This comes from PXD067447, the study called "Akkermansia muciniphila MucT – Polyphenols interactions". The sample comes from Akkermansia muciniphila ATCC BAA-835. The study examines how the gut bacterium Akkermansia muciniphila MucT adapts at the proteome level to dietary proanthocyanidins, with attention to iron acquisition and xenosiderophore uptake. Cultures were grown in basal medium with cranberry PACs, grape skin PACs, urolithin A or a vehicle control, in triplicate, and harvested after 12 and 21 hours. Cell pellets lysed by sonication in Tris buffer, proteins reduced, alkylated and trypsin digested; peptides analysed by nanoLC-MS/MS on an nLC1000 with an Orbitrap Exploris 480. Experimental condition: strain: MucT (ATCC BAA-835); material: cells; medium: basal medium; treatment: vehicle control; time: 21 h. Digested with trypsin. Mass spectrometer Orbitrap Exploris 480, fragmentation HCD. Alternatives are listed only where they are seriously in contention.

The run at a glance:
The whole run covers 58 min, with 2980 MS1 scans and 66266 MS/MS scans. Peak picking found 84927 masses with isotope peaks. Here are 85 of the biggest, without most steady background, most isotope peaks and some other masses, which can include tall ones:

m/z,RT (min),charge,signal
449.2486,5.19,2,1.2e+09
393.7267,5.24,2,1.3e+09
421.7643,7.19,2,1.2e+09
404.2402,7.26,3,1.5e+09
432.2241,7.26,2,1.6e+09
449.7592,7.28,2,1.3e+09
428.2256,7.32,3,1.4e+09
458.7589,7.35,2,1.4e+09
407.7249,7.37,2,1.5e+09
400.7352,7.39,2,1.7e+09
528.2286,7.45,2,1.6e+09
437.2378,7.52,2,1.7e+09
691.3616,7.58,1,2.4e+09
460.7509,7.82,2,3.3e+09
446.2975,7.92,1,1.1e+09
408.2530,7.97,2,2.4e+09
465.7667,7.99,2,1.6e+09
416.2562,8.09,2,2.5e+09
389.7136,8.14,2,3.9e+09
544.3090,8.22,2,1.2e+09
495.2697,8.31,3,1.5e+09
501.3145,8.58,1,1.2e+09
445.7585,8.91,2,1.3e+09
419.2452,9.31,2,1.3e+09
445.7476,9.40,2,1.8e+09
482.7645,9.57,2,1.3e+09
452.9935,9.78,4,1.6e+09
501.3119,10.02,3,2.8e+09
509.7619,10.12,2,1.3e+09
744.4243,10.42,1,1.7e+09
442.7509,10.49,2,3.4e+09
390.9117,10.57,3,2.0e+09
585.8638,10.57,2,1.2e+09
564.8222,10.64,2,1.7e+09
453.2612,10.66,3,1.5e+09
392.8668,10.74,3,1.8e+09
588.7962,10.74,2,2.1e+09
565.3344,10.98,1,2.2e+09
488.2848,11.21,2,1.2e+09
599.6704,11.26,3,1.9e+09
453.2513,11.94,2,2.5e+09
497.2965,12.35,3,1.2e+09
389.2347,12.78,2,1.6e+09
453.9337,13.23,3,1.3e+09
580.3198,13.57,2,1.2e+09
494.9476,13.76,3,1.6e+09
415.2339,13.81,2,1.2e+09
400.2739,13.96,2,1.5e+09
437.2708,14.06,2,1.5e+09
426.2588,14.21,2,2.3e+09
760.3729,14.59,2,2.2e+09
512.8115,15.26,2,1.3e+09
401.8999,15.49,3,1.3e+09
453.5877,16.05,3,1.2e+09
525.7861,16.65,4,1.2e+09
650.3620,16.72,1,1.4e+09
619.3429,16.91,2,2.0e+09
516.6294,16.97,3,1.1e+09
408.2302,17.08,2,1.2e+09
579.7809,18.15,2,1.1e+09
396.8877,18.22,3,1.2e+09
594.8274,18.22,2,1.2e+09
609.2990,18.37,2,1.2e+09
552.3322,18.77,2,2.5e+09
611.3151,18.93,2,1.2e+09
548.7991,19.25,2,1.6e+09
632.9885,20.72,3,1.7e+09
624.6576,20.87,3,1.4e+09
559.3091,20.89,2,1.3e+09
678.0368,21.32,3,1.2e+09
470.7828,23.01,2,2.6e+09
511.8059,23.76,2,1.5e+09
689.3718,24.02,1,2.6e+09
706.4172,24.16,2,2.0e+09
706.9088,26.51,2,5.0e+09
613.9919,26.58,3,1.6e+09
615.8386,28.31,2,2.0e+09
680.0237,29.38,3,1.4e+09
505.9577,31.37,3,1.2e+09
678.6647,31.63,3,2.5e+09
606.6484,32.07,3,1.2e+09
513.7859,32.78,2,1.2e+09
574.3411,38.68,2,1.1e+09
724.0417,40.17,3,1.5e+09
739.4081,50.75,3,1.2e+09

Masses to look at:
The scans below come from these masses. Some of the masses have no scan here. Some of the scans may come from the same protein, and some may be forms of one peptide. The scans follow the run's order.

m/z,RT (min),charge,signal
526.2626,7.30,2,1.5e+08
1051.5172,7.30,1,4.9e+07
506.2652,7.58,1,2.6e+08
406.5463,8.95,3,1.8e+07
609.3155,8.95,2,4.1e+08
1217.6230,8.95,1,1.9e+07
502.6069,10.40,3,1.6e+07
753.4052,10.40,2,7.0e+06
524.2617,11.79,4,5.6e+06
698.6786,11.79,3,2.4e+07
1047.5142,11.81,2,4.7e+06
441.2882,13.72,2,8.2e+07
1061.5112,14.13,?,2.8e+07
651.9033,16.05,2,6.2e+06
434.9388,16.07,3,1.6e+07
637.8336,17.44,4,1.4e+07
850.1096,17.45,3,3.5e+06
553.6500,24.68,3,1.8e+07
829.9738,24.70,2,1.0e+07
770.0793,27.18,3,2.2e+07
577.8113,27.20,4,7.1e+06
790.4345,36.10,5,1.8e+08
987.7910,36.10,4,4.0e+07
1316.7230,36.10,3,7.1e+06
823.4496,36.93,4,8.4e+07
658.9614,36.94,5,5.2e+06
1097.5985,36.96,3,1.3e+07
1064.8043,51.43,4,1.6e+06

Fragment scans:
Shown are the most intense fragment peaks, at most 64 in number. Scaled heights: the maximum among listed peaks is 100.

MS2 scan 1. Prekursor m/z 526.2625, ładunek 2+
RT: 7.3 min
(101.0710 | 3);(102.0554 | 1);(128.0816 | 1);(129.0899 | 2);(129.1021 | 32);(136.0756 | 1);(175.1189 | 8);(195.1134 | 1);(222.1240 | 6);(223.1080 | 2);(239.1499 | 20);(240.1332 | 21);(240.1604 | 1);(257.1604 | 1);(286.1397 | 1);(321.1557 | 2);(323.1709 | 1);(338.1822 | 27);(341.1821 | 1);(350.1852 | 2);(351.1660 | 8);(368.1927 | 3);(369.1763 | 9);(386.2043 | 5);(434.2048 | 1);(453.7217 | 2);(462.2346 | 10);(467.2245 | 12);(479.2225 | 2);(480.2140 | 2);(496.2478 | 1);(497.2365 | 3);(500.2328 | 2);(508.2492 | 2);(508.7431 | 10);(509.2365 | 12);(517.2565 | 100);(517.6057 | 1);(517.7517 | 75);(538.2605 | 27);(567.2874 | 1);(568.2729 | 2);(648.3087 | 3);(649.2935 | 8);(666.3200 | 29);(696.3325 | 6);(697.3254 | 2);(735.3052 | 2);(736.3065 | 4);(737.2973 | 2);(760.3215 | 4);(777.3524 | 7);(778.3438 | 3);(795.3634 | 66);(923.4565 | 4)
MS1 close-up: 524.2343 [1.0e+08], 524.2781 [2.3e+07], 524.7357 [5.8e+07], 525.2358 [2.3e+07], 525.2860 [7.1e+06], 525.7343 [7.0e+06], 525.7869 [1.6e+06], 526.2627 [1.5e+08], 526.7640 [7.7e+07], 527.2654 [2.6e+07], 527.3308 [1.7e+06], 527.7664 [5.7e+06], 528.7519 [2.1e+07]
Top candidate: QKEQAEYR [0.99]
From: Uncharacterized protein (Amuc_1230, B2URH0)
Peak identities:
517.2565 → precursor-H2O 2+
517.7517 → precursor-NH3 2+
795.3634 → y6
666.3200 → y5
338.1822 → y2
538.2605 → y4
240.1332 → b2-NH3
239.1499 → b2-H2O
467.2245 → y3
462.2346 → y7 2+
369.1763 → b3-NH3
649.2935 → y5-NH3
175.1189 → y1
777.3524 → y6-H2O
696.3325 → b6-H2O
386.2043 → b3
923.4565 → y7
101.0710 → a1
497.2365 → b4-NH3
368.1927 → b3-H2O
778.3438 → y6-NH3
648.3087 → y5-H2O
453.7217 → y7-NH3 2+
321.1557 → y2-NH3
568.2729 → b5-NH3
496.2478 → b4-H2O
257.1604 → b2
102.0554 → E immonium
567.2874 → b5-H2O
136.0756 → Y immonium

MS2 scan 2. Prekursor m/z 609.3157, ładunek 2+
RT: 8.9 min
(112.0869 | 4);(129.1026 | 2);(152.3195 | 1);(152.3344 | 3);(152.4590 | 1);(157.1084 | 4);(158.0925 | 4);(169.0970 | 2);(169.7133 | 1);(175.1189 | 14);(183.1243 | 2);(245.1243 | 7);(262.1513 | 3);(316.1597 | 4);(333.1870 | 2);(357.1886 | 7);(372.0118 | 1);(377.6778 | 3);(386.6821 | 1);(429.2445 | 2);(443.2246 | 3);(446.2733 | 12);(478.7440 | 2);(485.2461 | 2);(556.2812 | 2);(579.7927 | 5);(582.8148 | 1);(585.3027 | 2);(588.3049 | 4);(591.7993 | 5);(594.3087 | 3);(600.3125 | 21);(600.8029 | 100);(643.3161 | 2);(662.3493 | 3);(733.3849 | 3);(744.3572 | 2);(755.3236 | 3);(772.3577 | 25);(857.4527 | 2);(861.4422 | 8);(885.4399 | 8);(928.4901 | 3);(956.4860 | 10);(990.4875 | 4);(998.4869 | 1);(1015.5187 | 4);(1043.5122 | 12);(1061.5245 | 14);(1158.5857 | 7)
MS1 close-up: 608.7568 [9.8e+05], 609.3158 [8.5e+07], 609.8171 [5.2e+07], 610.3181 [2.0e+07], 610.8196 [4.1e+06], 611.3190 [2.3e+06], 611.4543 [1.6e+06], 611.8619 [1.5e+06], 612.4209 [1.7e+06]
Top candidate: RAEQASELASR [0.99]
From: Uncharacterized protein (Amuc_1230, B2URH0)
Peak identities:
600.8029 → precursor-NH3 2+
772.3577 → b7
600.3125 → precursor-H2O 2+
1061.5245 → y10
175.1189 → y1
446.2733 → y4
1043.5122 → b10
956.4860 → b9
861.4422 → y8
885.4399 → b8
357.1886 → b3
245.1243 → y2-NH3
157.1084 → y1-H2O
316.1597 → y3-NH3
158.0925 → y1-NH3
112.0869 → R-NH3 immonium
990.4875 → y9
1015.5187 → a10
733.3849 → y7
377.6778 → b7-H2O 2+
928.4901 → a9
443.2246 → b8 2+
755.3236 → b7-NH3
662.3493 → y6
262.1513 → y2
643.3161 → b6
485.2461 → b4
556.2812 → b5
857.4527 → a8
478.7440 → b9 2+
429.2445 → y4-NH3
333.1870 → y3
386.6821 → b7 2+

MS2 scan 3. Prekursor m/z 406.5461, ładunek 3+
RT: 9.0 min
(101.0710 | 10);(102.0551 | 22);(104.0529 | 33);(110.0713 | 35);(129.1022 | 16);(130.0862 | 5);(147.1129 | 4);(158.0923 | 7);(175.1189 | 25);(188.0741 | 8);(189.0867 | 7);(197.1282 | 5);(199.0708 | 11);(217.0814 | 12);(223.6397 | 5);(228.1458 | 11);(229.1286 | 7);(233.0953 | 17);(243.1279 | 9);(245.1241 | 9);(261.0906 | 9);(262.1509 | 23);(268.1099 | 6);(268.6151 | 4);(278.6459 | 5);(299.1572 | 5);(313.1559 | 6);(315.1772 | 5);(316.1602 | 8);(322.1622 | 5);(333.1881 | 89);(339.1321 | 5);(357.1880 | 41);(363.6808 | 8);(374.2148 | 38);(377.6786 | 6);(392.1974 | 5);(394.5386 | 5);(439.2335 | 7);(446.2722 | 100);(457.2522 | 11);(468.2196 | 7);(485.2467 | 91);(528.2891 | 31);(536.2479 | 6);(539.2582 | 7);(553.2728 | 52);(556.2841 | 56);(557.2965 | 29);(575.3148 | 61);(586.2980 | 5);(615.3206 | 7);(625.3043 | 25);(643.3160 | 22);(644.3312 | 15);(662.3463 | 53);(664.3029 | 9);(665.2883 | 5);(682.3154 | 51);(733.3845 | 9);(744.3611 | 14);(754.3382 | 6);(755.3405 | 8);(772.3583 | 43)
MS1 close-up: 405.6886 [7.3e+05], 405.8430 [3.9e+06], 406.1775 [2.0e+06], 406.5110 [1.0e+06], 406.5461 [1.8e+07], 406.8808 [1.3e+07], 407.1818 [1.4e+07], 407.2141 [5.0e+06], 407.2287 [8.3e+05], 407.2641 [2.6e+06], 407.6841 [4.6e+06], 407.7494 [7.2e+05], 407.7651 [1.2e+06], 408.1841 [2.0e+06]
The same neutral mass as scan 2, in a different charge state and at about the same time. Recurring here: that scan's b6, b7, y1, y2, y3, y4, y6 and y7.
Top candidate: RAEQASELASR [0.99]
From: Uncharacterized protein (Amuc_1230, B2URH0)
Peak identities:
446.2722 → y4
485.2467 → b4
333.1881 → y3
575.3148 → y5
556.2841 → b5
662.3463 → y6
772.3583 → b7
357.1880 → b3
528.2891 → a5
625.3043 → b6-H2O
175.1189 → y1
262.1509 → y2
102.0551 → E immonium
643.3160 → b6
644.3312 → y6-H2O
744.3611 → a7
217.0814 → SE internal
457.2522 → a4
199.0708 → SE-H2O internal
228.1458 → b2
101.0710 → Q immonium
245.1241 → y2-NH3
243.1279 → b4 2+
733.3845 → y7
316.1602 → y3-NH3
158.0923 → y1-NH3
615.3206 → a6
189.0867 → SE-CO internal
539.2582 → b5-NH3
468.2196 → b4-NH3
313.1559 → b6-H2O 2+
377.6786 → b7-H2O 2+
315.1772 → y3-H2O
223.6397 → y4 2+
278.6459 → b5 2+
322.1622 → b6 2+

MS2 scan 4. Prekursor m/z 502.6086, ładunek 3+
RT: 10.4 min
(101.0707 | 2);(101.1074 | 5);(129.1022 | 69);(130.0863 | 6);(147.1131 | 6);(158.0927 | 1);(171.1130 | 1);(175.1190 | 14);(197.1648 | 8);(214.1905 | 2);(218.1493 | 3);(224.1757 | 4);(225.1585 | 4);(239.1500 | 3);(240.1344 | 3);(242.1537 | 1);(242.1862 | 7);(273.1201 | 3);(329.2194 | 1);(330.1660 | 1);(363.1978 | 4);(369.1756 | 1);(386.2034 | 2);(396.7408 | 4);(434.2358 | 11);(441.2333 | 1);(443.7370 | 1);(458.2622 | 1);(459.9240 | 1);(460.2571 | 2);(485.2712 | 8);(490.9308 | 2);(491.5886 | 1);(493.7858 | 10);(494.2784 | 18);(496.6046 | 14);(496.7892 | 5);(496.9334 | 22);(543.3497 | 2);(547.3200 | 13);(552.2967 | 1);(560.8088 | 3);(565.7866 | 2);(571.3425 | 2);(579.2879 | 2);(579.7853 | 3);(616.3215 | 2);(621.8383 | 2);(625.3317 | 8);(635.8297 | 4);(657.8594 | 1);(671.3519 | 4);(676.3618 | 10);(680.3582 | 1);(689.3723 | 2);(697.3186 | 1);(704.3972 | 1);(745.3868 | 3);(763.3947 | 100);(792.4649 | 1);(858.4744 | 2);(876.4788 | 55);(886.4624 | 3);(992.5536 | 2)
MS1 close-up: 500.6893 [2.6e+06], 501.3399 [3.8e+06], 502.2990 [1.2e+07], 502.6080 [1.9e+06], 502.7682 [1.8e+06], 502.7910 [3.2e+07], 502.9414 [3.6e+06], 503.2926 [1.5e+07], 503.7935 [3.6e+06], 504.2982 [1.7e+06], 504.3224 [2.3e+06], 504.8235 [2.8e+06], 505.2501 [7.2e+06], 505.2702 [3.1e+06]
Relative to scan 1, this peptide measures about 454.29 Da heavier. Shared peaks include that scan's b3. Moved by the same mass, divided by the ion's charge: scan 1's y2 to 792.4649 (y7 here), y4 to 992.5536 (y9 here), y7 2+ to 689.3723 (y12 2+ here).
Top candidate: QKEQAEYRAALAK [0.99]
From: Uncharacterized protein (Amuc_1230, B2URH0)
Peak identities:
129.1022 → y1-H2O
496.9334 → precursor-NH3 3+
496.6046 → precursor-H2O 3+
625.3317 → y11 2+
147.1131 → y1
130.0863 → y1-NH3
101.1074 → K immonium
635.8297 → b11-H2O 2+
396.7408 → y7 2+
671.3519 → b12-H2O 2+
579.7853 → b10-NH3 2+
560.8088 → y10 2+
239.1500 → b2-H2O
240.1344 → b2-NH3
218.1493 → y2
616.3215 → y11-H2O 2+
579.2879 → b10-H2O 2+
386.2034 → b3
689.3723 → y12 2+
101.0707 → a1
460.2571 → y12 3+ iso1
992.5536 → y9
369.1756 → b3-NH3
459.9240 → y12 3+
552.2967 → y10-NH3 2+
697.3186 → b6-NH3
680.3582 → b12 2+
792.4649 → y7
Probable co-eluting peptide: KLSEIASTR/2 at m/z 502.79, with y1 175.1190, b2 242.1862, b3 329.2194, y3 363.1978, y4 434.2358, b4 458.2622, y5 547.3200, b5 571.3425, y6 676.3618, y7 763.3947, y8 876.4788

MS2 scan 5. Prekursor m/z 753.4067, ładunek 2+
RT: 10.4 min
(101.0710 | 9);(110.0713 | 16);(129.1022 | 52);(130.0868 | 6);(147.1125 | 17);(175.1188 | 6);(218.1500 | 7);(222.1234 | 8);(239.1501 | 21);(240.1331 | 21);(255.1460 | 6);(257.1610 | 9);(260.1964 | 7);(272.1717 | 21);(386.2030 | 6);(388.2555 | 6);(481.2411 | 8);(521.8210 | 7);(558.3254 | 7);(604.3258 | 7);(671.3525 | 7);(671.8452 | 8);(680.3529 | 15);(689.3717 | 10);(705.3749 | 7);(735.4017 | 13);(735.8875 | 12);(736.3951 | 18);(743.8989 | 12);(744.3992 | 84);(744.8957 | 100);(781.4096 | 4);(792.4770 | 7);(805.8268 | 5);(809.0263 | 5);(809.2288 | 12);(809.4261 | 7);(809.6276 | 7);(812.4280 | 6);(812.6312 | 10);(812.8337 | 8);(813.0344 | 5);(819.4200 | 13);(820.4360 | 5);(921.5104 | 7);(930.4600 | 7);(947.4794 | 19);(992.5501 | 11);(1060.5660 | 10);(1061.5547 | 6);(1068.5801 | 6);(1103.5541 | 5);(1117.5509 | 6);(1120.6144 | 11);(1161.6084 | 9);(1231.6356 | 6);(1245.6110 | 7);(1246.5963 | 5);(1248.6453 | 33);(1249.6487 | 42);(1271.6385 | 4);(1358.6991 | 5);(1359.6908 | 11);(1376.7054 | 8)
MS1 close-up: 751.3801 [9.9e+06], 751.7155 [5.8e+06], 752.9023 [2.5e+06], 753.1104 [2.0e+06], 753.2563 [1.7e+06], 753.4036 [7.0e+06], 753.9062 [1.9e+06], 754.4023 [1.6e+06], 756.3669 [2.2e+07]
Same neutral mass as scan 4, in a different charge state and at about the same time. Recurring here: that scan's b3, b12 2+, y1, y2, y7, y9 and y12 2+.
Top candidate: QKEQAEYRAALAK [0.99]
From: Uncharacterized protein (Amuc_1230, B2URH0)
Peak identities:
744.8957 → precursor-NH3 2+
744.3992 → precursor-H2O 2+
129.1022 → y1-H2O
1249.6487 → y11
240.1331 → b2-NH3
239.1501 → b2-H2O
147.1125 → y1
680.3529 → b12 2+
1120.6144 → y10
992.5501 → y9
1359.6908 → b12
689.3717 → y12 2+
257.1610 → b2
101.0710 → a1
671.8452 → b12-NH3 2+
921.5104 → y8
792.4770 → y7
671.3525 → b12-H2O 2+
218.1500 → y2
386.2030 → b3
130.0868 → y1-NH3
1231.6356 → y11-H2O
1271.6385 → b11-NH3

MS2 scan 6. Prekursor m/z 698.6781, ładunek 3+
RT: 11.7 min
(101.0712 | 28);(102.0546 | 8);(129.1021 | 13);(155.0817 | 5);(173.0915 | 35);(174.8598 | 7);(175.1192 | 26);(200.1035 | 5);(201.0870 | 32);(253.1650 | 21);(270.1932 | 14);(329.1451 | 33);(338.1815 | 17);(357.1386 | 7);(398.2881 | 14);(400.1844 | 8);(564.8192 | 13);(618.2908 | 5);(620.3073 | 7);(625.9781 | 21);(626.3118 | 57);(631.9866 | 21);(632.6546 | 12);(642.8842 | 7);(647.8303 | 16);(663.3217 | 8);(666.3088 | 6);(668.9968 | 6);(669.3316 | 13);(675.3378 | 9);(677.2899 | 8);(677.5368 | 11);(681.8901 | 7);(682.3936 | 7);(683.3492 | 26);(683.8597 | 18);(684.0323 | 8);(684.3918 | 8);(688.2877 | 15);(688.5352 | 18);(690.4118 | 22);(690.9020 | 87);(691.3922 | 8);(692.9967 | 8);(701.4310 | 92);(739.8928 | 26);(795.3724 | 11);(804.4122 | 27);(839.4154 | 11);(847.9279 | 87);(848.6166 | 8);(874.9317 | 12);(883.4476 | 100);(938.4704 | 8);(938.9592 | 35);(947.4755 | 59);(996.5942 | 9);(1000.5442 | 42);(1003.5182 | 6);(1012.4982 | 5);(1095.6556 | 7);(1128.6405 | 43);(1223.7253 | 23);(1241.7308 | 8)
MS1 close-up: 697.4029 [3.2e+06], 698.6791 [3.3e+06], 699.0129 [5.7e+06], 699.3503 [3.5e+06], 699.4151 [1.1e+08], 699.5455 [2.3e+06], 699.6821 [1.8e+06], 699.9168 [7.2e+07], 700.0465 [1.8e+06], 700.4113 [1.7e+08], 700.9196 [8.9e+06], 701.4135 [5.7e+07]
Relative to scan 1, the neutral mass is about 1042.50 Da heavier. Recurring here: scan 1's y1, y2 and y6.
Top candidate: AEQASELASRQKEQAEYR [0.99]
From: Uncharacterized protein (Amuc_1230, B2URH0)
Peak identities:
883.4476 → y15 2+
847.9279 → y14 2+
947.4755 → y16 2+
173.0915 → a2
938.9592 → y16-NH3 2+
329.1451 → b3
201.0870 → b2
101.0712 → Q immonium
804.4122 → y13 2+
739.8928 → y12 2+
683.3492 → y11 2+
175.1192 → y1
631.9866 → y16 3+
338.1815 → y2
647.8303 → y10 2+
874.9317 → y15-NH3 2+
795.3724 → y6
839.4154 → y14-NH3 2+
938.4704 → y16-H2O 2+
102.0546 → E immonium
400.1844 → b4
200.1035 → QA internal
Probable co-eluting peptide: LRKPSDSVIVQR/2 at m/z 699.42, with b2 270.1932, b3 398.2881, y6 701.4310, y9 1000.5442, b10 1095.6556, y10 1128.6405

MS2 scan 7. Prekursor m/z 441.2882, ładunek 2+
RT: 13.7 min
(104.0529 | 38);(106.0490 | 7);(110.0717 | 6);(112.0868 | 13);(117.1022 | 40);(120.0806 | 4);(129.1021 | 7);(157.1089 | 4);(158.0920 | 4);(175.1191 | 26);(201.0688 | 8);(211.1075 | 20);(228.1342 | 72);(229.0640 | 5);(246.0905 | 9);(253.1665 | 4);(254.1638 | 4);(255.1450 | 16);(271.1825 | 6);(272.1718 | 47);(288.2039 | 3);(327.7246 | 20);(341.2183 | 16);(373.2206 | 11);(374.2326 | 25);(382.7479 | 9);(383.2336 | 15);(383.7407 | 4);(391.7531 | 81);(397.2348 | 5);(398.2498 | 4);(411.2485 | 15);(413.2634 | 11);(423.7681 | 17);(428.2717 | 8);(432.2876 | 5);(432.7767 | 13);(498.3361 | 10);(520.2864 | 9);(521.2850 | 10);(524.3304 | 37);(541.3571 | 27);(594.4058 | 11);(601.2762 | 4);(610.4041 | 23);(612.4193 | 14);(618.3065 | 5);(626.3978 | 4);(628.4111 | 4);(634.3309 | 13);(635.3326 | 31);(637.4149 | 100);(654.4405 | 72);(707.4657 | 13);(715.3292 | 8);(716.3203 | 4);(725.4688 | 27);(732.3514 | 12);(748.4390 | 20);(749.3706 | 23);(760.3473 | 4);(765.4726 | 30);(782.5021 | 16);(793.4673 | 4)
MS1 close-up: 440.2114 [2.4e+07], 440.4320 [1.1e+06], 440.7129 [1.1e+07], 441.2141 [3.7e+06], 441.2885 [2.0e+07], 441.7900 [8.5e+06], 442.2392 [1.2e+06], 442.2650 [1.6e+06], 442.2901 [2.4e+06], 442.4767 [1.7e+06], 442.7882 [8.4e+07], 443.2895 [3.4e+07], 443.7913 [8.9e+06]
Top candidate: VQLLRPR [0.99]
From: Uncharacterized protein (Amuc_1230, B2URH0)
Peak identities:
637.4149 → y5-NH3
391.7531 → y6 2+
228.1342 → b2
654.4405 → y5
272.1718 → y2
524.3304 → y4-NH3
765.4726 → y6-NH3
541.3571 → y4
175.1191 → y1
610.4041 → b5
211.1075 → b2-NH3
327.7246 → y5 2+
341.2183 → b3
255.1450 → y2-NH3
782.5021 → y6
411.2485 → y3-NH3
112.0868 → R-NH3 immonium
432.7767 → precursor-NH3 2+
428.2717 → y3
271.1825 → y4 2+
157.1089 → y1-H2O
158.0920 → y1-NH3

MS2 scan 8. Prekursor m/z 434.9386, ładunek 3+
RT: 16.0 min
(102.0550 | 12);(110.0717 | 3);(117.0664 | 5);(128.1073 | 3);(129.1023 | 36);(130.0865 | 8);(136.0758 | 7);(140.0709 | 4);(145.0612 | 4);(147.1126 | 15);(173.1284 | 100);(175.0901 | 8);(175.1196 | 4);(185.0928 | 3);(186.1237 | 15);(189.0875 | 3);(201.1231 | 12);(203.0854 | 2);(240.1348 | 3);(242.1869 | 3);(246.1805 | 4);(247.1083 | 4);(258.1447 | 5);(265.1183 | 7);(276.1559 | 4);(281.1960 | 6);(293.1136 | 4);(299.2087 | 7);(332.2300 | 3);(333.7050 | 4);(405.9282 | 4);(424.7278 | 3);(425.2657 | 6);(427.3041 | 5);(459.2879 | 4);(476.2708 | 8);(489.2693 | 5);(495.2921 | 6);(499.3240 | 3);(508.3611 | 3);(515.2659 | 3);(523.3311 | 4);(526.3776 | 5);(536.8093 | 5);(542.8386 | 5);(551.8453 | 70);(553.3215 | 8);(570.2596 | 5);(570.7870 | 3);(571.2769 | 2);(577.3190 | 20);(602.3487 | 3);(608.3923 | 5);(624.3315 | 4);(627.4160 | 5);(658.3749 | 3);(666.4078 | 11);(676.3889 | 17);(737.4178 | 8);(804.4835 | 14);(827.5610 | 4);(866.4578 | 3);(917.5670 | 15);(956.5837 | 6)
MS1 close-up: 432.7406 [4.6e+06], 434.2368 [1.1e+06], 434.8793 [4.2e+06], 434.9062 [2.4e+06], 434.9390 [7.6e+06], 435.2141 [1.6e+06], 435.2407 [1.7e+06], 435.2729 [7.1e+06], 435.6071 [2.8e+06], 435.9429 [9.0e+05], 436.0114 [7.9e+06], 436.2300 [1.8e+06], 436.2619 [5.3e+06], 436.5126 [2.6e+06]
Top candidate: SIGKLKVTSLEK [0.99]
From: Uncharacterized protein (Amuc_1230, B2URH0)
Peak identities:
173.1284 → a2
551.8453 → y10 2+
129.1023 → y1-H2O
577.3190 → y5
676.3889 → y6
186.1237 → GK internal
917.5670 → y8
147.1126 → y1
804.4835 → y7
201.1231 → b2
102.0550 → E immonium
130.0865 → y1-NH3
476.2708 → y4
299.2087 → IGK internal
542.8386 → y10-H2O 2+
627.4160 → b6
258.1447 → b3
608.3923 → y11 2+
427.3041 → GKLK internal
276.1559 → y2
523.3311 → y9 2+
459.2879 → y8 2+
405.9282 → y11 3+
242.1869 → KL internal
240.1348 → b3-H2O
499.3240 → b5
189.0875 → TS internal
658.3749 → y6-H2O
Probable co-eluting peptide: GSEYELEYKGK/3 at m/z 434.88, with b2 145.0612, y3 332.2300, y4 495.2921, y5 624.3315, y6 737.4178, y7 866.4578

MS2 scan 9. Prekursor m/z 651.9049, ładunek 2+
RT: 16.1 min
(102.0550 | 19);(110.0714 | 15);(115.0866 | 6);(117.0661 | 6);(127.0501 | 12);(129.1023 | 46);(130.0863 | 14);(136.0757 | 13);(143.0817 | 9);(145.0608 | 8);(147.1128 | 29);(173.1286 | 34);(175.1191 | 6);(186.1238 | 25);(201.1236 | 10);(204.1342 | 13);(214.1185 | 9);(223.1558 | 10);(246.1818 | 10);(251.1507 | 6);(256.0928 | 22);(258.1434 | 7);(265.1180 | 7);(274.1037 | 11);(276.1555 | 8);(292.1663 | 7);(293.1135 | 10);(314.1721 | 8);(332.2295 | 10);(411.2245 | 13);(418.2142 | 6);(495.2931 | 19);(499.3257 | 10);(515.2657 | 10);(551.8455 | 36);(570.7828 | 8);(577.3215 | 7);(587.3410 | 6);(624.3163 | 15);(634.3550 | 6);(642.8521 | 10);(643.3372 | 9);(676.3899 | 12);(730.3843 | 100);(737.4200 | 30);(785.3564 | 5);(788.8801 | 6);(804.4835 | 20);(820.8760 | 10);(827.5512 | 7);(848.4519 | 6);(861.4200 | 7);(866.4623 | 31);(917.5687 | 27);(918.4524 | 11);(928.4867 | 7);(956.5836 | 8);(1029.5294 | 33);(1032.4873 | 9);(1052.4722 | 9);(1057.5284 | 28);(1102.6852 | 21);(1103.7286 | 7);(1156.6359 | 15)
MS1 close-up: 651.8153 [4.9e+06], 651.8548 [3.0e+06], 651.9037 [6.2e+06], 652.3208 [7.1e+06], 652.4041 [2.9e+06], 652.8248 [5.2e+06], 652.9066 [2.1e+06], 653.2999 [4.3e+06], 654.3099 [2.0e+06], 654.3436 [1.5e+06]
The same neutral mass as scan 8, in a different charge state and at about the same time. Recurring here: that scan's b5, y1, y2, y5, y6, y7, y8 and y10 2+.
Top candidate: SIGKLKVTSLEK [0.99]
From: Uncharacterized protein (Amuc_1230, B2URH0)
Peak identities:
129.1023 → y1-H2O
551.8455 → y10 2+
173.1286 → a2
147.1128 → y1
917.5687 → y8
1102.6852 → y10
804.4835 → y7
102.0550 → E immonium
130.0863 → y1-NH3
676.3899 → y6
201.1236 → b2
499.3257 → b5
276.1555 → y2
258.1434 → b3
577.3215 → y5
Probable co-eluting peptide: LSANGMPSASAAAR/2 at m/z 652.32, with y1 175.1191, y8 730.3843, y9 861.4200, y10 918.4524, y11 1032.4873

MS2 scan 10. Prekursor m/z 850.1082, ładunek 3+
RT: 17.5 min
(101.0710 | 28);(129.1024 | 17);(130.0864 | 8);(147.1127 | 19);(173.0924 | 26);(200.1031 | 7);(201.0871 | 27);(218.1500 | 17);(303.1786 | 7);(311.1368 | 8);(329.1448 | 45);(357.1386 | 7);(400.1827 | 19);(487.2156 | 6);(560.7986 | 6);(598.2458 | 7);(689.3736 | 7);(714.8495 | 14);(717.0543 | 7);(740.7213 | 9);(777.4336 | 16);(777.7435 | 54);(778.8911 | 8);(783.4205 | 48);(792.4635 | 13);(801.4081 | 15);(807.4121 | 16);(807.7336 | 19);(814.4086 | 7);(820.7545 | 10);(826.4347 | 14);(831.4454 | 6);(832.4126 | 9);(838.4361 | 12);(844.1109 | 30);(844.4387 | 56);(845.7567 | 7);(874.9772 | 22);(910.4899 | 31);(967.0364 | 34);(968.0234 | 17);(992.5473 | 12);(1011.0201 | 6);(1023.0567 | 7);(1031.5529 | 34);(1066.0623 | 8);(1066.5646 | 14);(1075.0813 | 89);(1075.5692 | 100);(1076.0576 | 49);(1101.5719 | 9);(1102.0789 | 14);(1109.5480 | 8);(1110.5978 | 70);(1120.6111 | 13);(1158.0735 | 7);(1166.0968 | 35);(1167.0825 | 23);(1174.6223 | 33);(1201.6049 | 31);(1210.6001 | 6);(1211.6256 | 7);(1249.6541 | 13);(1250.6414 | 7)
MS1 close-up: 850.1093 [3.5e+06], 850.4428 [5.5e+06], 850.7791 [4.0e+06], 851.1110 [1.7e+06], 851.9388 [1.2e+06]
Relative to scan 6, the neutral mass is about 454.29 Da heavier. The peaks in common include scan 6's b2, b3 and b4. Shifted by that mass, divided by the ion's charge: scan 6's y2 to 792.4635 (y7 here), y6 to 1249.6541 (y11 here), y10 2+ to 874.9772 (y15 2+ here), y11 2+ to 910.4899 (y16 2+ here), y12 2+ to 967.0364 (y17 2+ here).
Top candidate: AEQASELASRQKEQAEYRAALAK [0.99]
From: Uncharacterized protein (Amuc_1230, B2URH0)
Peak identities:
1075.0813 → y19 2+
1110.5978 → y20 2+
844.4387 → precursor-NH3 3+
783.4205 → y21 3+
329.1448 → b3
1166.0968 → b21 2+
1031.5529 → y18 2+
967.0364 → y17 2+
1174.6223 → y21 2+
1201.6049 → b22 2+
910.4899 → y16 2+
844.1109 → precursor-H2O 3+
101.0710 → Q immonium
201.0871 → b2
173.0924 → a2
874.9772 → y15 2+
400.1827 → b4
147.1127 → y1
129.1024 → y1-H2O
218.1500 → y2
714.8495 → b13 2+
1066.5646 → y19-NH3 2+
826.4347 → y22 3+
1102.0789 → y20-NH3 2+
1249.6541 → y11
792.4635 → y7
1120.6111 → y10
992.5473 → y9
1101.5719 → y20-H2O 2+
130.0864 → y1-NH3
1066.0623 → y19-H2O 2+
778.8911 → b14 2+
1109.5480 → b20 2+
311.1368 → b3-H2O
200.1031 → QA internal
598.2458 → b6-H2O
814.4086 → b15 2+
1023.0567 → y18-NH3 2+
689.3736 → y12 2+
560.7986 → y10 2+
831.4454 → y14 2+
487.2156 → b5

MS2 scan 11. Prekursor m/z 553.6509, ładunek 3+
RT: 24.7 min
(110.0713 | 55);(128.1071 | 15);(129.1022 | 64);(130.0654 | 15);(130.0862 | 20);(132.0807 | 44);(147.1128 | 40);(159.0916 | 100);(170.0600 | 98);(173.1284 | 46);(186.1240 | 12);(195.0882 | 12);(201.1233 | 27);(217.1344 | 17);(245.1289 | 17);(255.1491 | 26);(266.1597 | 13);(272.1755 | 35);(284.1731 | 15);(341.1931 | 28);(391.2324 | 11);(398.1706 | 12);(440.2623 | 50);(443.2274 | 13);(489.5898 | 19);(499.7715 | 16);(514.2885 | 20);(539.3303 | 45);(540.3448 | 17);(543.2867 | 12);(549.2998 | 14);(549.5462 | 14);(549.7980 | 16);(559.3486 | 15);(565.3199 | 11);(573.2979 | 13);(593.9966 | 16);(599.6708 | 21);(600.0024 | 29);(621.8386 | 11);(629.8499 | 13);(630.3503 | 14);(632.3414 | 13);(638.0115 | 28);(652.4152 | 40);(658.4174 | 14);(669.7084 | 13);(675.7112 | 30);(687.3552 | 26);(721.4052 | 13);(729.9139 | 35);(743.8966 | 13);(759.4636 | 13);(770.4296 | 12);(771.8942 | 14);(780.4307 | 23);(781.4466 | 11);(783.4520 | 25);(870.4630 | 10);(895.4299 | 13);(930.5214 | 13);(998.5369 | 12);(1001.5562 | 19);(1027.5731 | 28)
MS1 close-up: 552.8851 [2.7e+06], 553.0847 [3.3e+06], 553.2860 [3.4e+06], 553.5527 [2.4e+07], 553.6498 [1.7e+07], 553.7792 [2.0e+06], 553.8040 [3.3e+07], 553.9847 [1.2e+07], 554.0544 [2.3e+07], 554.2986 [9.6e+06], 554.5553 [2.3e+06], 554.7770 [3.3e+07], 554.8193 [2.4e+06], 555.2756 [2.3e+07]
Top candidate: VTSLEKNQTVADIIK [0.99]
From: Uncharacterized protein (Amuc_1230, B2URH0)
Peak identities:
129.1022 → y1-H2O
173.1284 → a2
147.1128 → y1
729.9139 → y13 2+
201.1233 → b2
780.4307 → y14 2+
130.0862 → y1-NH3
1001.5562 → y9
559.3486 → y5
658.4174 → y6
630.3503 → y11 2+ iso1
759.4636 → y7
721.4052 → y13-NH3 2+
629.8499 → y11 2+
Probable co-eluting peptide: WLDQRDKNKPFMLVVGHK/4 at m/z 553.55, with y2 284.1731, y3 341.1931, y4 440.2623, y5 539.3303, y6 652.4152, y7 783.4520, y8 930.5214, y9 1027.5731

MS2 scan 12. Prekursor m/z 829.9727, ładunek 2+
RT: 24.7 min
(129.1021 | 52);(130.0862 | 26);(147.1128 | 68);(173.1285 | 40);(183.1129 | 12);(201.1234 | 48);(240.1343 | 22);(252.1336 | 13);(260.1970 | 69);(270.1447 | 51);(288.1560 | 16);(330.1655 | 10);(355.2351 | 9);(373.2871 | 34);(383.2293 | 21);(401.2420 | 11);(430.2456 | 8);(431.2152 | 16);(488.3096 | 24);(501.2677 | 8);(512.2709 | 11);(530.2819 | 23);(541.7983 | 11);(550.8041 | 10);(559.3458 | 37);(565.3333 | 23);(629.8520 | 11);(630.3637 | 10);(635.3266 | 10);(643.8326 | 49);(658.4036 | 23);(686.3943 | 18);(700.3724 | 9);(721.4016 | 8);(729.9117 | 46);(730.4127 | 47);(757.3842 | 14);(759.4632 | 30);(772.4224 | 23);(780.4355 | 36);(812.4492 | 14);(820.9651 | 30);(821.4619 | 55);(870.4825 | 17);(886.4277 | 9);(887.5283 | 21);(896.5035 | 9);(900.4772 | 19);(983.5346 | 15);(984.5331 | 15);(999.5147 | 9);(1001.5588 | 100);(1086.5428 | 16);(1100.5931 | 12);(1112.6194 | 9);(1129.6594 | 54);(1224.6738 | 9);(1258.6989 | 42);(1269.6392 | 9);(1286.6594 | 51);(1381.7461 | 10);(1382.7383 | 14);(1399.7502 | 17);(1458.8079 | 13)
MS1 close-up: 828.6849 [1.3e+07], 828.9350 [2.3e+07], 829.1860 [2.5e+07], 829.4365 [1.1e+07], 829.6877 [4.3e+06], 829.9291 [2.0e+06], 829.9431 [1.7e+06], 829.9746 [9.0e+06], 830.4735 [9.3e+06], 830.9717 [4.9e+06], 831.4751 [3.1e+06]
Same neutral mass as scan 11, in a different charge state and at about the same time. Recurring here: scan 11's b2, y1, y5, y7, y9, y11 2+, y13 2+ and y14 2+.
Top candidate: VTSLEKNQTVADIIK [0.99]
From: Uncharacterized protein (Amuc_1230, B2URH0)
Peak identities:
1001.5588 → y9
260.1970 → y2
147.1128 → y1
821.4619 → precursor-NH3 2+
1129.6594 → y10
129.1021 → y1-H2O
1286.6594 → b12
270.1447 → b3-H2O
643.8326 → b12 2+
201.1234 → b2
730.4127 → y13 2+ iso1
729.9117 → y13 2+
1258.6989 → y11
173.1285 → a2
559.3458 → y5
780.4355 → y14 2+
820.9651 → precursor-H2O 2+
759.4632 → y7
130.0862 → y1-NH3
488.3096 → y4
530.2819 → b5
772.4224 → b7
565.3333 → y10 2+
383.2293 → b4-H2O
887.5283 → y8
900.4772 → b8
686.3943 → y12 2+
1399.7502 → b13
870.4825 → y8-NH3
431.2152 → TSLE internal
288.1560 → b3
984.5331 → y9-NH3
1382.7383 → b13-H2O iso1
1458.8079 → y13
183.1129 → b2-H2O
1100.5931 → b10
512.2709 → b5-H2O
629.8520 → y11 2+
401.2420 → b4
541.7983 → b10-H2O 2+
635.3266 → b12-NH3 2+
550.8041 → b10 2+
330.1655 → SLE internal
1381.7461 → b13-H2O
1269.6392 → b12-NH3
1112.6194 → y10-NH3
700.3724 → b13 2+
721.4016 → y13-NH3 2+
501.2677 → b9 2+

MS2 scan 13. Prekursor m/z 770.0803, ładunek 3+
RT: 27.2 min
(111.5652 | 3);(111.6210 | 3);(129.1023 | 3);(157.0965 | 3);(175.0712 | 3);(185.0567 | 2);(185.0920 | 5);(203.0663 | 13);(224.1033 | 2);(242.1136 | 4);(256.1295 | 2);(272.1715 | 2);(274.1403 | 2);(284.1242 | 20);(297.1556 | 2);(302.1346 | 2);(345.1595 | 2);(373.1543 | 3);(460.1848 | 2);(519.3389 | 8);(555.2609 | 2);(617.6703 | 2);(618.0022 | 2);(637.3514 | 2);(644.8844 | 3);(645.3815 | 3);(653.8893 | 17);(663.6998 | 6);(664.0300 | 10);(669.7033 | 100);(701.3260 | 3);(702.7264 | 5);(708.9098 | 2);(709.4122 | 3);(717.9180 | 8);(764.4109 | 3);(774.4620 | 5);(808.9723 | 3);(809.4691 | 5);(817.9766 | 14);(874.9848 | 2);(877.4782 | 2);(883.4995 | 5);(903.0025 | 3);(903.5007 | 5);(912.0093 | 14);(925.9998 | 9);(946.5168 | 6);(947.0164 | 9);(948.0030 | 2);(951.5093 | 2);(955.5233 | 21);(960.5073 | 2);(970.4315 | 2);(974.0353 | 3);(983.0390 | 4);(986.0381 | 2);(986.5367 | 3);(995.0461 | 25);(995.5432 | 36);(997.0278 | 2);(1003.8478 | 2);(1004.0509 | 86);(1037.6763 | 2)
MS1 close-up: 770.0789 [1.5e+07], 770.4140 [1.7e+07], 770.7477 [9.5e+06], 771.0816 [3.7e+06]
Top candidate: DSVPSGMSIQPGDRVQLLRPR [0.99]
From: Uncharacterized protein (Amuc_1230, B2URH0)
Peak identities:
669.7033 → y18 3+
1004.0509 → y18 2+
995.5432 → y18-NH3 2+
995.0461 → y18-H2O 2+
955.5233 → y17 2+
284.1242 → b3-H2O
653.8893 → y11 2+
817.9766 → y14 2+
912.0093 → y16 2+
203.0663 → b2
947.0164 → y17-NH3 2+
717.9180 → y12 2+
519.3389 → y8 2+
946.5168 → y17-H2O 2+
774.4620 → y13 2+
883.4995 → y15 2+
903.5007 → y16-NH3 2+
185.0920 → PS internal
809.4691 → y14-NH3 2+
702.7264 → y19 3+
242.1136 → PSG internal
645.3815 → y11-NH3 2+
709.4122 → y12-NH3 2+
157.0965 → PS-CO internal
808.9723 → y14-H2O 2+
644.8844 → y11-H2O 2+
175.0712 → a2
903.0025 → y16-H2O 2+
373.1543 → PSGM internal
708.9098 → y12-H2O 2+
302.1346 → b3
185.0567 → b2-H2O
274.1403 → a3
1037.6763 → y8
460.1848 → PSGMS internal
224.1033 → PSG-H2O internal
874.9848 → y15-NH3 2+
272.1715 → y2

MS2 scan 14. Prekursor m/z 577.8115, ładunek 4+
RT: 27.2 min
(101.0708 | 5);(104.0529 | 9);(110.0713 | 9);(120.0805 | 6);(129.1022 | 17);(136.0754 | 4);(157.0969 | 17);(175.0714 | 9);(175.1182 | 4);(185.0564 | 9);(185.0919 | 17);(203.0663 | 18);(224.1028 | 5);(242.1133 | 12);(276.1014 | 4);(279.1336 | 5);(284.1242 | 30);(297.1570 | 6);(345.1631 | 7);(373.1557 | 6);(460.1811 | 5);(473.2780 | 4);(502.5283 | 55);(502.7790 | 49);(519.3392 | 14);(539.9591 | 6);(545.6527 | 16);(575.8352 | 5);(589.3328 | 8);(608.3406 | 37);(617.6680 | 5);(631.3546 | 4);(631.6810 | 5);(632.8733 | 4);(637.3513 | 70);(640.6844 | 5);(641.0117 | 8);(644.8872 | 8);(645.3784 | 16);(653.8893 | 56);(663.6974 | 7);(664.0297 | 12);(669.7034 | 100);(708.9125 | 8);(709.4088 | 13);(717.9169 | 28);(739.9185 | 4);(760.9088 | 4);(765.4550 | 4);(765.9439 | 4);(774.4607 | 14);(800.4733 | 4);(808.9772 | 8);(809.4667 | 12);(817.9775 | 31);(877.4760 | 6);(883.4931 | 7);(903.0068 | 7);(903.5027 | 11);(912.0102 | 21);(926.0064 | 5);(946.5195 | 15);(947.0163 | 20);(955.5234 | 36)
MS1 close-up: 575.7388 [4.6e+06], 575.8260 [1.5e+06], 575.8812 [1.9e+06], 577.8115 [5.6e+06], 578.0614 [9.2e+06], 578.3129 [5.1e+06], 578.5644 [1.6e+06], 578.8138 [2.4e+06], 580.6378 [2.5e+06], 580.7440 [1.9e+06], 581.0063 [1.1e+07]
The same neutral mass as scan 13, in a different charge state and at about the same time. Shared peaks include scan 13's y11 2+, y12 2+, y13 2+, y14 2+, y15 2+, y16 2+, y17 2+ and y18 3+.
Top candidate: DSVPSGMSIQPGDRVQLLRPR [0.99]
From: Uncharacterized protein (Amuc_1230, B2URH0)
Peak identities:
669.7034 → y18 3+
637.3513 → y17 3+
653.8893 → y11 2+
502.5283 → y18 4+
502.7790 → y18 4+ iso1
608.3406 → y16 3+
955.5234 → y17 2+
817.9775 → y14 2+
284.1242 → b3-H2O
717.9169 → y12 2+
912.0102 → y16 2+
947.0163 → y17-NH3 2+
203.0663 → b2
185.0919 → PS internal
157.0969 → PS-CO internal
545.6527 → y14 3+
645.3784 → y11-NH3 2+
946.5195 → y17-H2O 2+
519.3392 → y8 2+
774.4607 → y13 2+
709.4088 → y12-NH3 2+
242.1133 → PSG internal
809.4667 → y14-NH3 2+
903.5027 → y16-NH3 2+
104.0529 → M immonium
185.0564 → b2-H2O
175.0714 → a2
644.8872 → y11-H2O 2+
708.9125 → y12-H2O 2+
589.3328 → y15 3+
808.9772 → y14-H2O 2+
903.0068 → y16-H2O 2+
883.4931 → y15 2+
373.1557 → PSGM internal
101.0708 → Q immonium
224.1028 → PSG-H2O internal
765.9439 → y13-NH3 2+
276.1014 → SGM internal
175.1182 → y1
765.4550 → y13-H2O 2+

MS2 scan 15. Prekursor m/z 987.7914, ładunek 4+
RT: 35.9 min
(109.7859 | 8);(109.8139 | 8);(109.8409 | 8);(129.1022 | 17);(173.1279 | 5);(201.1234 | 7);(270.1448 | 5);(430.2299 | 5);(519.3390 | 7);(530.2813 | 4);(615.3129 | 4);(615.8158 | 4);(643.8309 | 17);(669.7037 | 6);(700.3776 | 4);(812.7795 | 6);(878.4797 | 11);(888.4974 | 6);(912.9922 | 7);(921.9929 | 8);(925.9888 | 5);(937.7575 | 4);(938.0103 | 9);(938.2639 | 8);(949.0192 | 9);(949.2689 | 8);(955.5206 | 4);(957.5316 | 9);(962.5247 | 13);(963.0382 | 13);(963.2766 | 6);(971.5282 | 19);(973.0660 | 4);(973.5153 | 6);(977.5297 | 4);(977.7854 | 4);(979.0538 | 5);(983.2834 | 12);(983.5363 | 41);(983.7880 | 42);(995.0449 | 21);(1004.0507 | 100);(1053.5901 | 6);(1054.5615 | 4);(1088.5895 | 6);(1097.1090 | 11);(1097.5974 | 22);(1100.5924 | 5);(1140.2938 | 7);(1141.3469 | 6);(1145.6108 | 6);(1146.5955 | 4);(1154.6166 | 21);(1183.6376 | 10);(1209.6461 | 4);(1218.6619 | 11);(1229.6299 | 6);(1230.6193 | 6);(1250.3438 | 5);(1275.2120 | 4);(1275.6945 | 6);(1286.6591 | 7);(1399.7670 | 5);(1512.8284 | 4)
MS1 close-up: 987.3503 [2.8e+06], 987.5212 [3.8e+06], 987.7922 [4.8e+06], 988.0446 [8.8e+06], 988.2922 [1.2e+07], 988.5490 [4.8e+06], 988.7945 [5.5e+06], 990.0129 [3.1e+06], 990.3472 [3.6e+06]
Relative to scan 13, this peptide measures about 1639.92 Da heavier. Shared peaks include that scan's y8 2+, y17 2+, y18 2+ and y18 3+.
Top candidate: VTSLEKNQTVADIIKDSVPSGMSIQPGDRVQLLRPR [0.90]
From: Uncharacterized protein (Amuc_1230, B2URH0)
Peak identities:
1004.0507 → y18 2+
983.7880 → precursor-NH3 4+ iso1
983.5363 → precursor-NH3 4+
1097.5974 → y30 3+
1154.6166 → y21 2+
995.0449 → y18-H2O 2+
971.5282 → b18 2+
643.8309 → b12 2+
962.5247 → b18-H2O 2+
983.2834 → precursor-H2O 4+
1097.1090 → y20 2+
1218.6619 → y22 2+
878.4797 → b16 2+
938.0103 → y34 4+ iso1
921.9929 → b17 2+
938.2639 → y34 4+ iso2
1286.6591 → b12
201.1234 → b2
912.9922 → b17-H2O 2+
1140.2938 → y31 3+
519.3390 → y8 2+
1053.5901 → y19 2+
812.7795 → y22 3+
669.7037 → y18 3+
1088.5895 → y20-NH3 2+
1145.6108 → y21-H2O 2+
1100.5924 → b10
173.1279 → a2
270.1448 → b3-H2O
430.2299 → KDSV internal
1512.8284 → b14
700.3776 → b13 2+
1275.2120 → y23 2+
955.5206 → y17 2+
1054.5615 → b20-H2O 2+
1209.6461 → y22-H2O 2+
937.7575 → y34 4+
530.2813 → b5

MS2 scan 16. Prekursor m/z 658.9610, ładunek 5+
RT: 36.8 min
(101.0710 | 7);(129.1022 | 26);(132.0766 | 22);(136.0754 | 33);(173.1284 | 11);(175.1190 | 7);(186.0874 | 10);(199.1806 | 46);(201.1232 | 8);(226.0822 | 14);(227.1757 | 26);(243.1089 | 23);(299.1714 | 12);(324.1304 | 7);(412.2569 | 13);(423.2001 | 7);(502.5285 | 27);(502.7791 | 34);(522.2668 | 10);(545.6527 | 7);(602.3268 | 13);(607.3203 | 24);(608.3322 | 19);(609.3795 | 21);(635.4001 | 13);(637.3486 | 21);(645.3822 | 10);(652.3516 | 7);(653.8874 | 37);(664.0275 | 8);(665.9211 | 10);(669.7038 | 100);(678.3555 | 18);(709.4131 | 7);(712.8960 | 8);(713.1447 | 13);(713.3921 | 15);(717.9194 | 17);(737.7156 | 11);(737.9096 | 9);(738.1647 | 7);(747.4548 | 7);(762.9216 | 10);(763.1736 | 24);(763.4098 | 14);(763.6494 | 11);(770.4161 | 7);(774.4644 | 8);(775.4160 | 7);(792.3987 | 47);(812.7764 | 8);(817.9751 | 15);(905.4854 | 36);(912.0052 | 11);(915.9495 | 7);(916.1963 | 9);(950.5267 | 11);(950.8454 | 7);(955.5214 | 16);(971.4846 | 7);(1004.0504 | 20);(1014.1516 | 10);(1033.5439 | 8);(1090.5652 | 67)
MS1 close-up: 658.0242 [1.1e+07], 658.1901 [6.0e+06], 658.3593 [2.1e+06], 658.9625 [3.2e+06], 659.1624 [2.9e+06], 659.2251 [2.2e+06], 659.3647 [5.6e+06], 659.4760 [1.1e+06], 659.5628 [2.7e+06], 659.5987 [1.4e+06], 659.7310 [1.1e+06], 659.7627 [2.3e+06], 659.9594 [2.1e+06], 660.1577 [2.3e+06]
Relative to scan 15, this peptide measures about 657.37 Da lighter. Shared peaks include that scan's y17 2+, y18 2+, y18 3+ and y22 3+.
Top candidate: NQTVADIIKDSVPSGMSIQPGDRVQLLRPR [0.90]
From: Uncharacterized protein (Amuc_1230, B2URH0)
Peak identities:
669.7038 → y18 3+
653.8874 → y11 2+
243.1089 → b2
637.3486 → y17 3+
1004.0504 → y18 2+
608.3322 → y16 3+
717.9194 → y12 2+
955.5214 → y17 2+
817.9751 → y14 2+
226.0822 → b2-NH3
912.0052 → y16 2+
645.3822 → y11-NH3 2+
812.7764 → y22 3+
774.4644 → y13 2+
709.4131 → y12-NH3 2+
101.0710 → Q immonium
175.1190 → y1
545.6527 → y14 3+

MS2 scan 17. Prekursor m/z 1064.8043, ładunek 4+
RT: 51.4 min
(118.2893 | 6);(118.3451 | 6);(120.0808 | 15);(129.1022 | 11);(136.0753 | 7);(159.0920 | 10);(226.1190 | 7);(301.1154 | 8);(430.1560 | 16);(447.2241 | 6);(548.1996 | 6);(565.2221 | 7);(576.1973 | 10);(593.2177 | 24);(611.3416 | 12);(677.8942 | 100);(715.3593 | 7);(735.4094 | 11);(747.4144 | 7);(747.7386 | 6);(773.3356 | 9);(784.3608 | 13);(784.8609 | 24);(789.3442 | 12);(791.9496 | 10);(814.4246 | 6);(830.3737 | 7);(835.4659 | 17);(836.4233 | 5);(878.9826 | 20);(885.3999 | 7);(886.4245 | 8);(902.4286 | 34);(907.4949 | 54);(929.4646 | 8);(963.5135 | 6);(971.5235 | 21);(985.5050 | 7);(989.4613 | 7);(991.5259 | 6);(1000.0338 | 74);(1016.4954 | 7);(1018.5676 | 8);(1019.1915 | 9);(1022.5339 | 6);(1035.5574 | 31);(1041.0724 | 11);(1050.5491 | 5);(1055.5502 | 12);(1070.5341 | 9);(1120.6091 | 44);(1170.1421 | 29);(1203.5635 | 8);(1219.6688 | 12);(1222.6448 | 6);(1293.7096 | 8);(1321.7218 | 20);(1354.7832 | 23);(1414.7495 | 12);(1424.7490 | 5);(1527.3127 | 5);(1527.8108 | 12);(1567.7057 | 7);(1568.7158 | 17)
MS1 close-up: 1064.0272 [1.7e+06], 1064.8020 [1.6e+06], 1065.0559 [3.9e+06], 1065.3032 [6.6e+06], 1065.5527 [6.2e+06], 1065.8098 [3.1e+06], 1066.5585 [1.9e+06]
Top candidate: NGEEYPVLSVDPQWGFVVIGAGQGSSIDPNTVLLVTREGR [0.90]
From: Uncharacterized protein (Amuc_1230, B2URH0)
Peak identities:
677.8942 → y12 2+
1000.0338 → y19 2+
907.4949 → y17 2+
1120.6091 → y22 2+
902.4286 → b8
1035.5574 → y20 2+
1170.1421 → y23 2+
593.2177 → b5
1354.7832 → y12
971.5235 → y18 2+
878.9826 → y16 2+
1321.7218 → y26 2+
835.4659 → y15 2+
430.1560 → b4
120.0808 → F immonium
789.3442 → b7
1055.5502 → y21-NH3 2+
1527.8108 → y29 2+ iso1
1219.6688 → y24 2+
611.3416 → PVLSVD internal
1414.7495 → y27 2+
735.4094 → y13 2+
791.9496 → y14 2+
159.0920 → W immonium
576.1973 → b5-NH3
301.1154 → b3
1203.5635 → b11
226.1190 → PQ internal
715.3593 → PQWGFV internal
885.3999 → b8-NH3
989.4613 → b9
747.4144 → y22 3+
136.0753 → Y immonium
991.5259 → y19-NH3 2+
1527.3127 → y29 2+

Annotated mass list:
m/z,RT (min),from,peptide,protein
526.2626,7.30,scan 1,QKEQAEYR,Uncharacterized protein (B2URH0)
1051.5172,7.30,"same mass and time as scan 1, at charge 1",QKEQAEYR,Uncharacterized protein (B2URH0)
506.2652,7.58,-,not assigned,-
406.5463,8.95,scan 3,RAEQASELASR,Uncharacterized protein (B2URH0)
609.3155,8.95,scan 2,RAEQASELASR,Uncharacterized protein (B2URH0)
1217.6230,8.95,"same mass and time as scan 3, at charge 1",RAEQASELASR,Uncharacterized protein (B2URH0)
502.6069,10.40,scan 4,QKEQAEYRAALAK,Uncharacterized protein (B2URH0)
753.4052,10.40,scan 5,QKEQAEYRAALAK,Uncharacterized protein (B2URH0)
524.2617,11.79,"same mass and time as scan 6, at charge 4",AEQASELASRQKEQAEYR,Uncharacterized protein (B2URH0)
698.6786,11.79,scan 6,AEQASELASRQKEQAEYR,Uncharacterized protein (B2URH0)
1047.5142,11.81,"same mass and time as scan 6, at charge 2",AEQASELASRQKEQAEYR,Uncharacterized protein (B2URH0)
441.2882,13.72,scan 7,VQLLRPR,Uncharacterized protein (B2URH0)
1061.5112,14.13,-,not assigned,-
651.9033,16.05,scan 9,SIGKLKVTSLEK,Uncharacterized protein (B2URH0)
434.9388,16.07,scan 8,SIGKLKVTSLEK,Uncharacterized protein (B2URH0)
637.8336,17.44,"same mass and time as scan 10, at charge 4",AEQASELASRQKEQAEYRAALAK,Uncharacterized protein (B2URH0)
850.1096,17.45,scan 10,AEQASELASRQKEQAEYRAALAK,Uncharacterized protein (B2URH0)
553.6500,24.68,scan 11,VTSLEKNQTVADIIK,Uncharacterized protein (B2URH0)
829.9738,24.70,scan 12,VTSLEKNQTVADIIK,Uncharacterized protein (B2URH0)
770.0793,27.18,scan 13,DSVPSGMSIQPGDRVQLLRPR,Uncharacterized protein (B2URH0)
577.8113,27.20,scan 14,DSVPSGMSIQPGDRVQLLRPR,Uncharacterized protein (B2URH0)
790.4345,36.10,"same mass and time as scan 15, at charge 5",VTSLEKNQTVADIIKDSVPSGMSIQPGDRVQLLRPR,Uncharacterized protein (B2URH0)
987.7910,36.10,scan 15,VTSLEKNQTVADIIKDSVPSGMSIQPGDRVQLLRPR,Uncharacterized protein (B2URH0)
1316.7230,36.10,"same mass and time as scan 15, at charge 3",VTSLEKNQTVADIIKDSVPSGMSIQPGDRVQLLRPR,Uncharacterized protein (B2URH0)
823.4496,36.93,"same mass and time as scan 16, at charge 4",NQTVADIIKDSVPSGMSIQPGDRVQLLRPR,Uncharacterized protein (B2URH0)
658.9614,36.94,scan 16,NQTVADIIKDSVPSGMSIQPGDRVQLLRPR,Uncharacterized protein (B2URH0)
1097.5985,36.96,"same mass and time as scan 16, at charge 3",NQTVADIIKDSVPSGMSIQPGDRVQLLRPR,Uncharacterized protein (B2URH0)
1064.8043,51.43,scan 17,NGEEYPVLSVDPQWGFVVIGAGQGSSIDPNTVLLVTREGR,Uncharacterized protein (B2URH0)

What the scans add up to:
- Scans 1, 2, 3, 4, 5, 6, 7, 8, 9, 10, 11, 12, 13, 14, 15, 16 and 17: 12 peptides of Uncharacterized protein (Amuc_1230, B2URH0). These scans cover residues 162-267 of its 271 residues.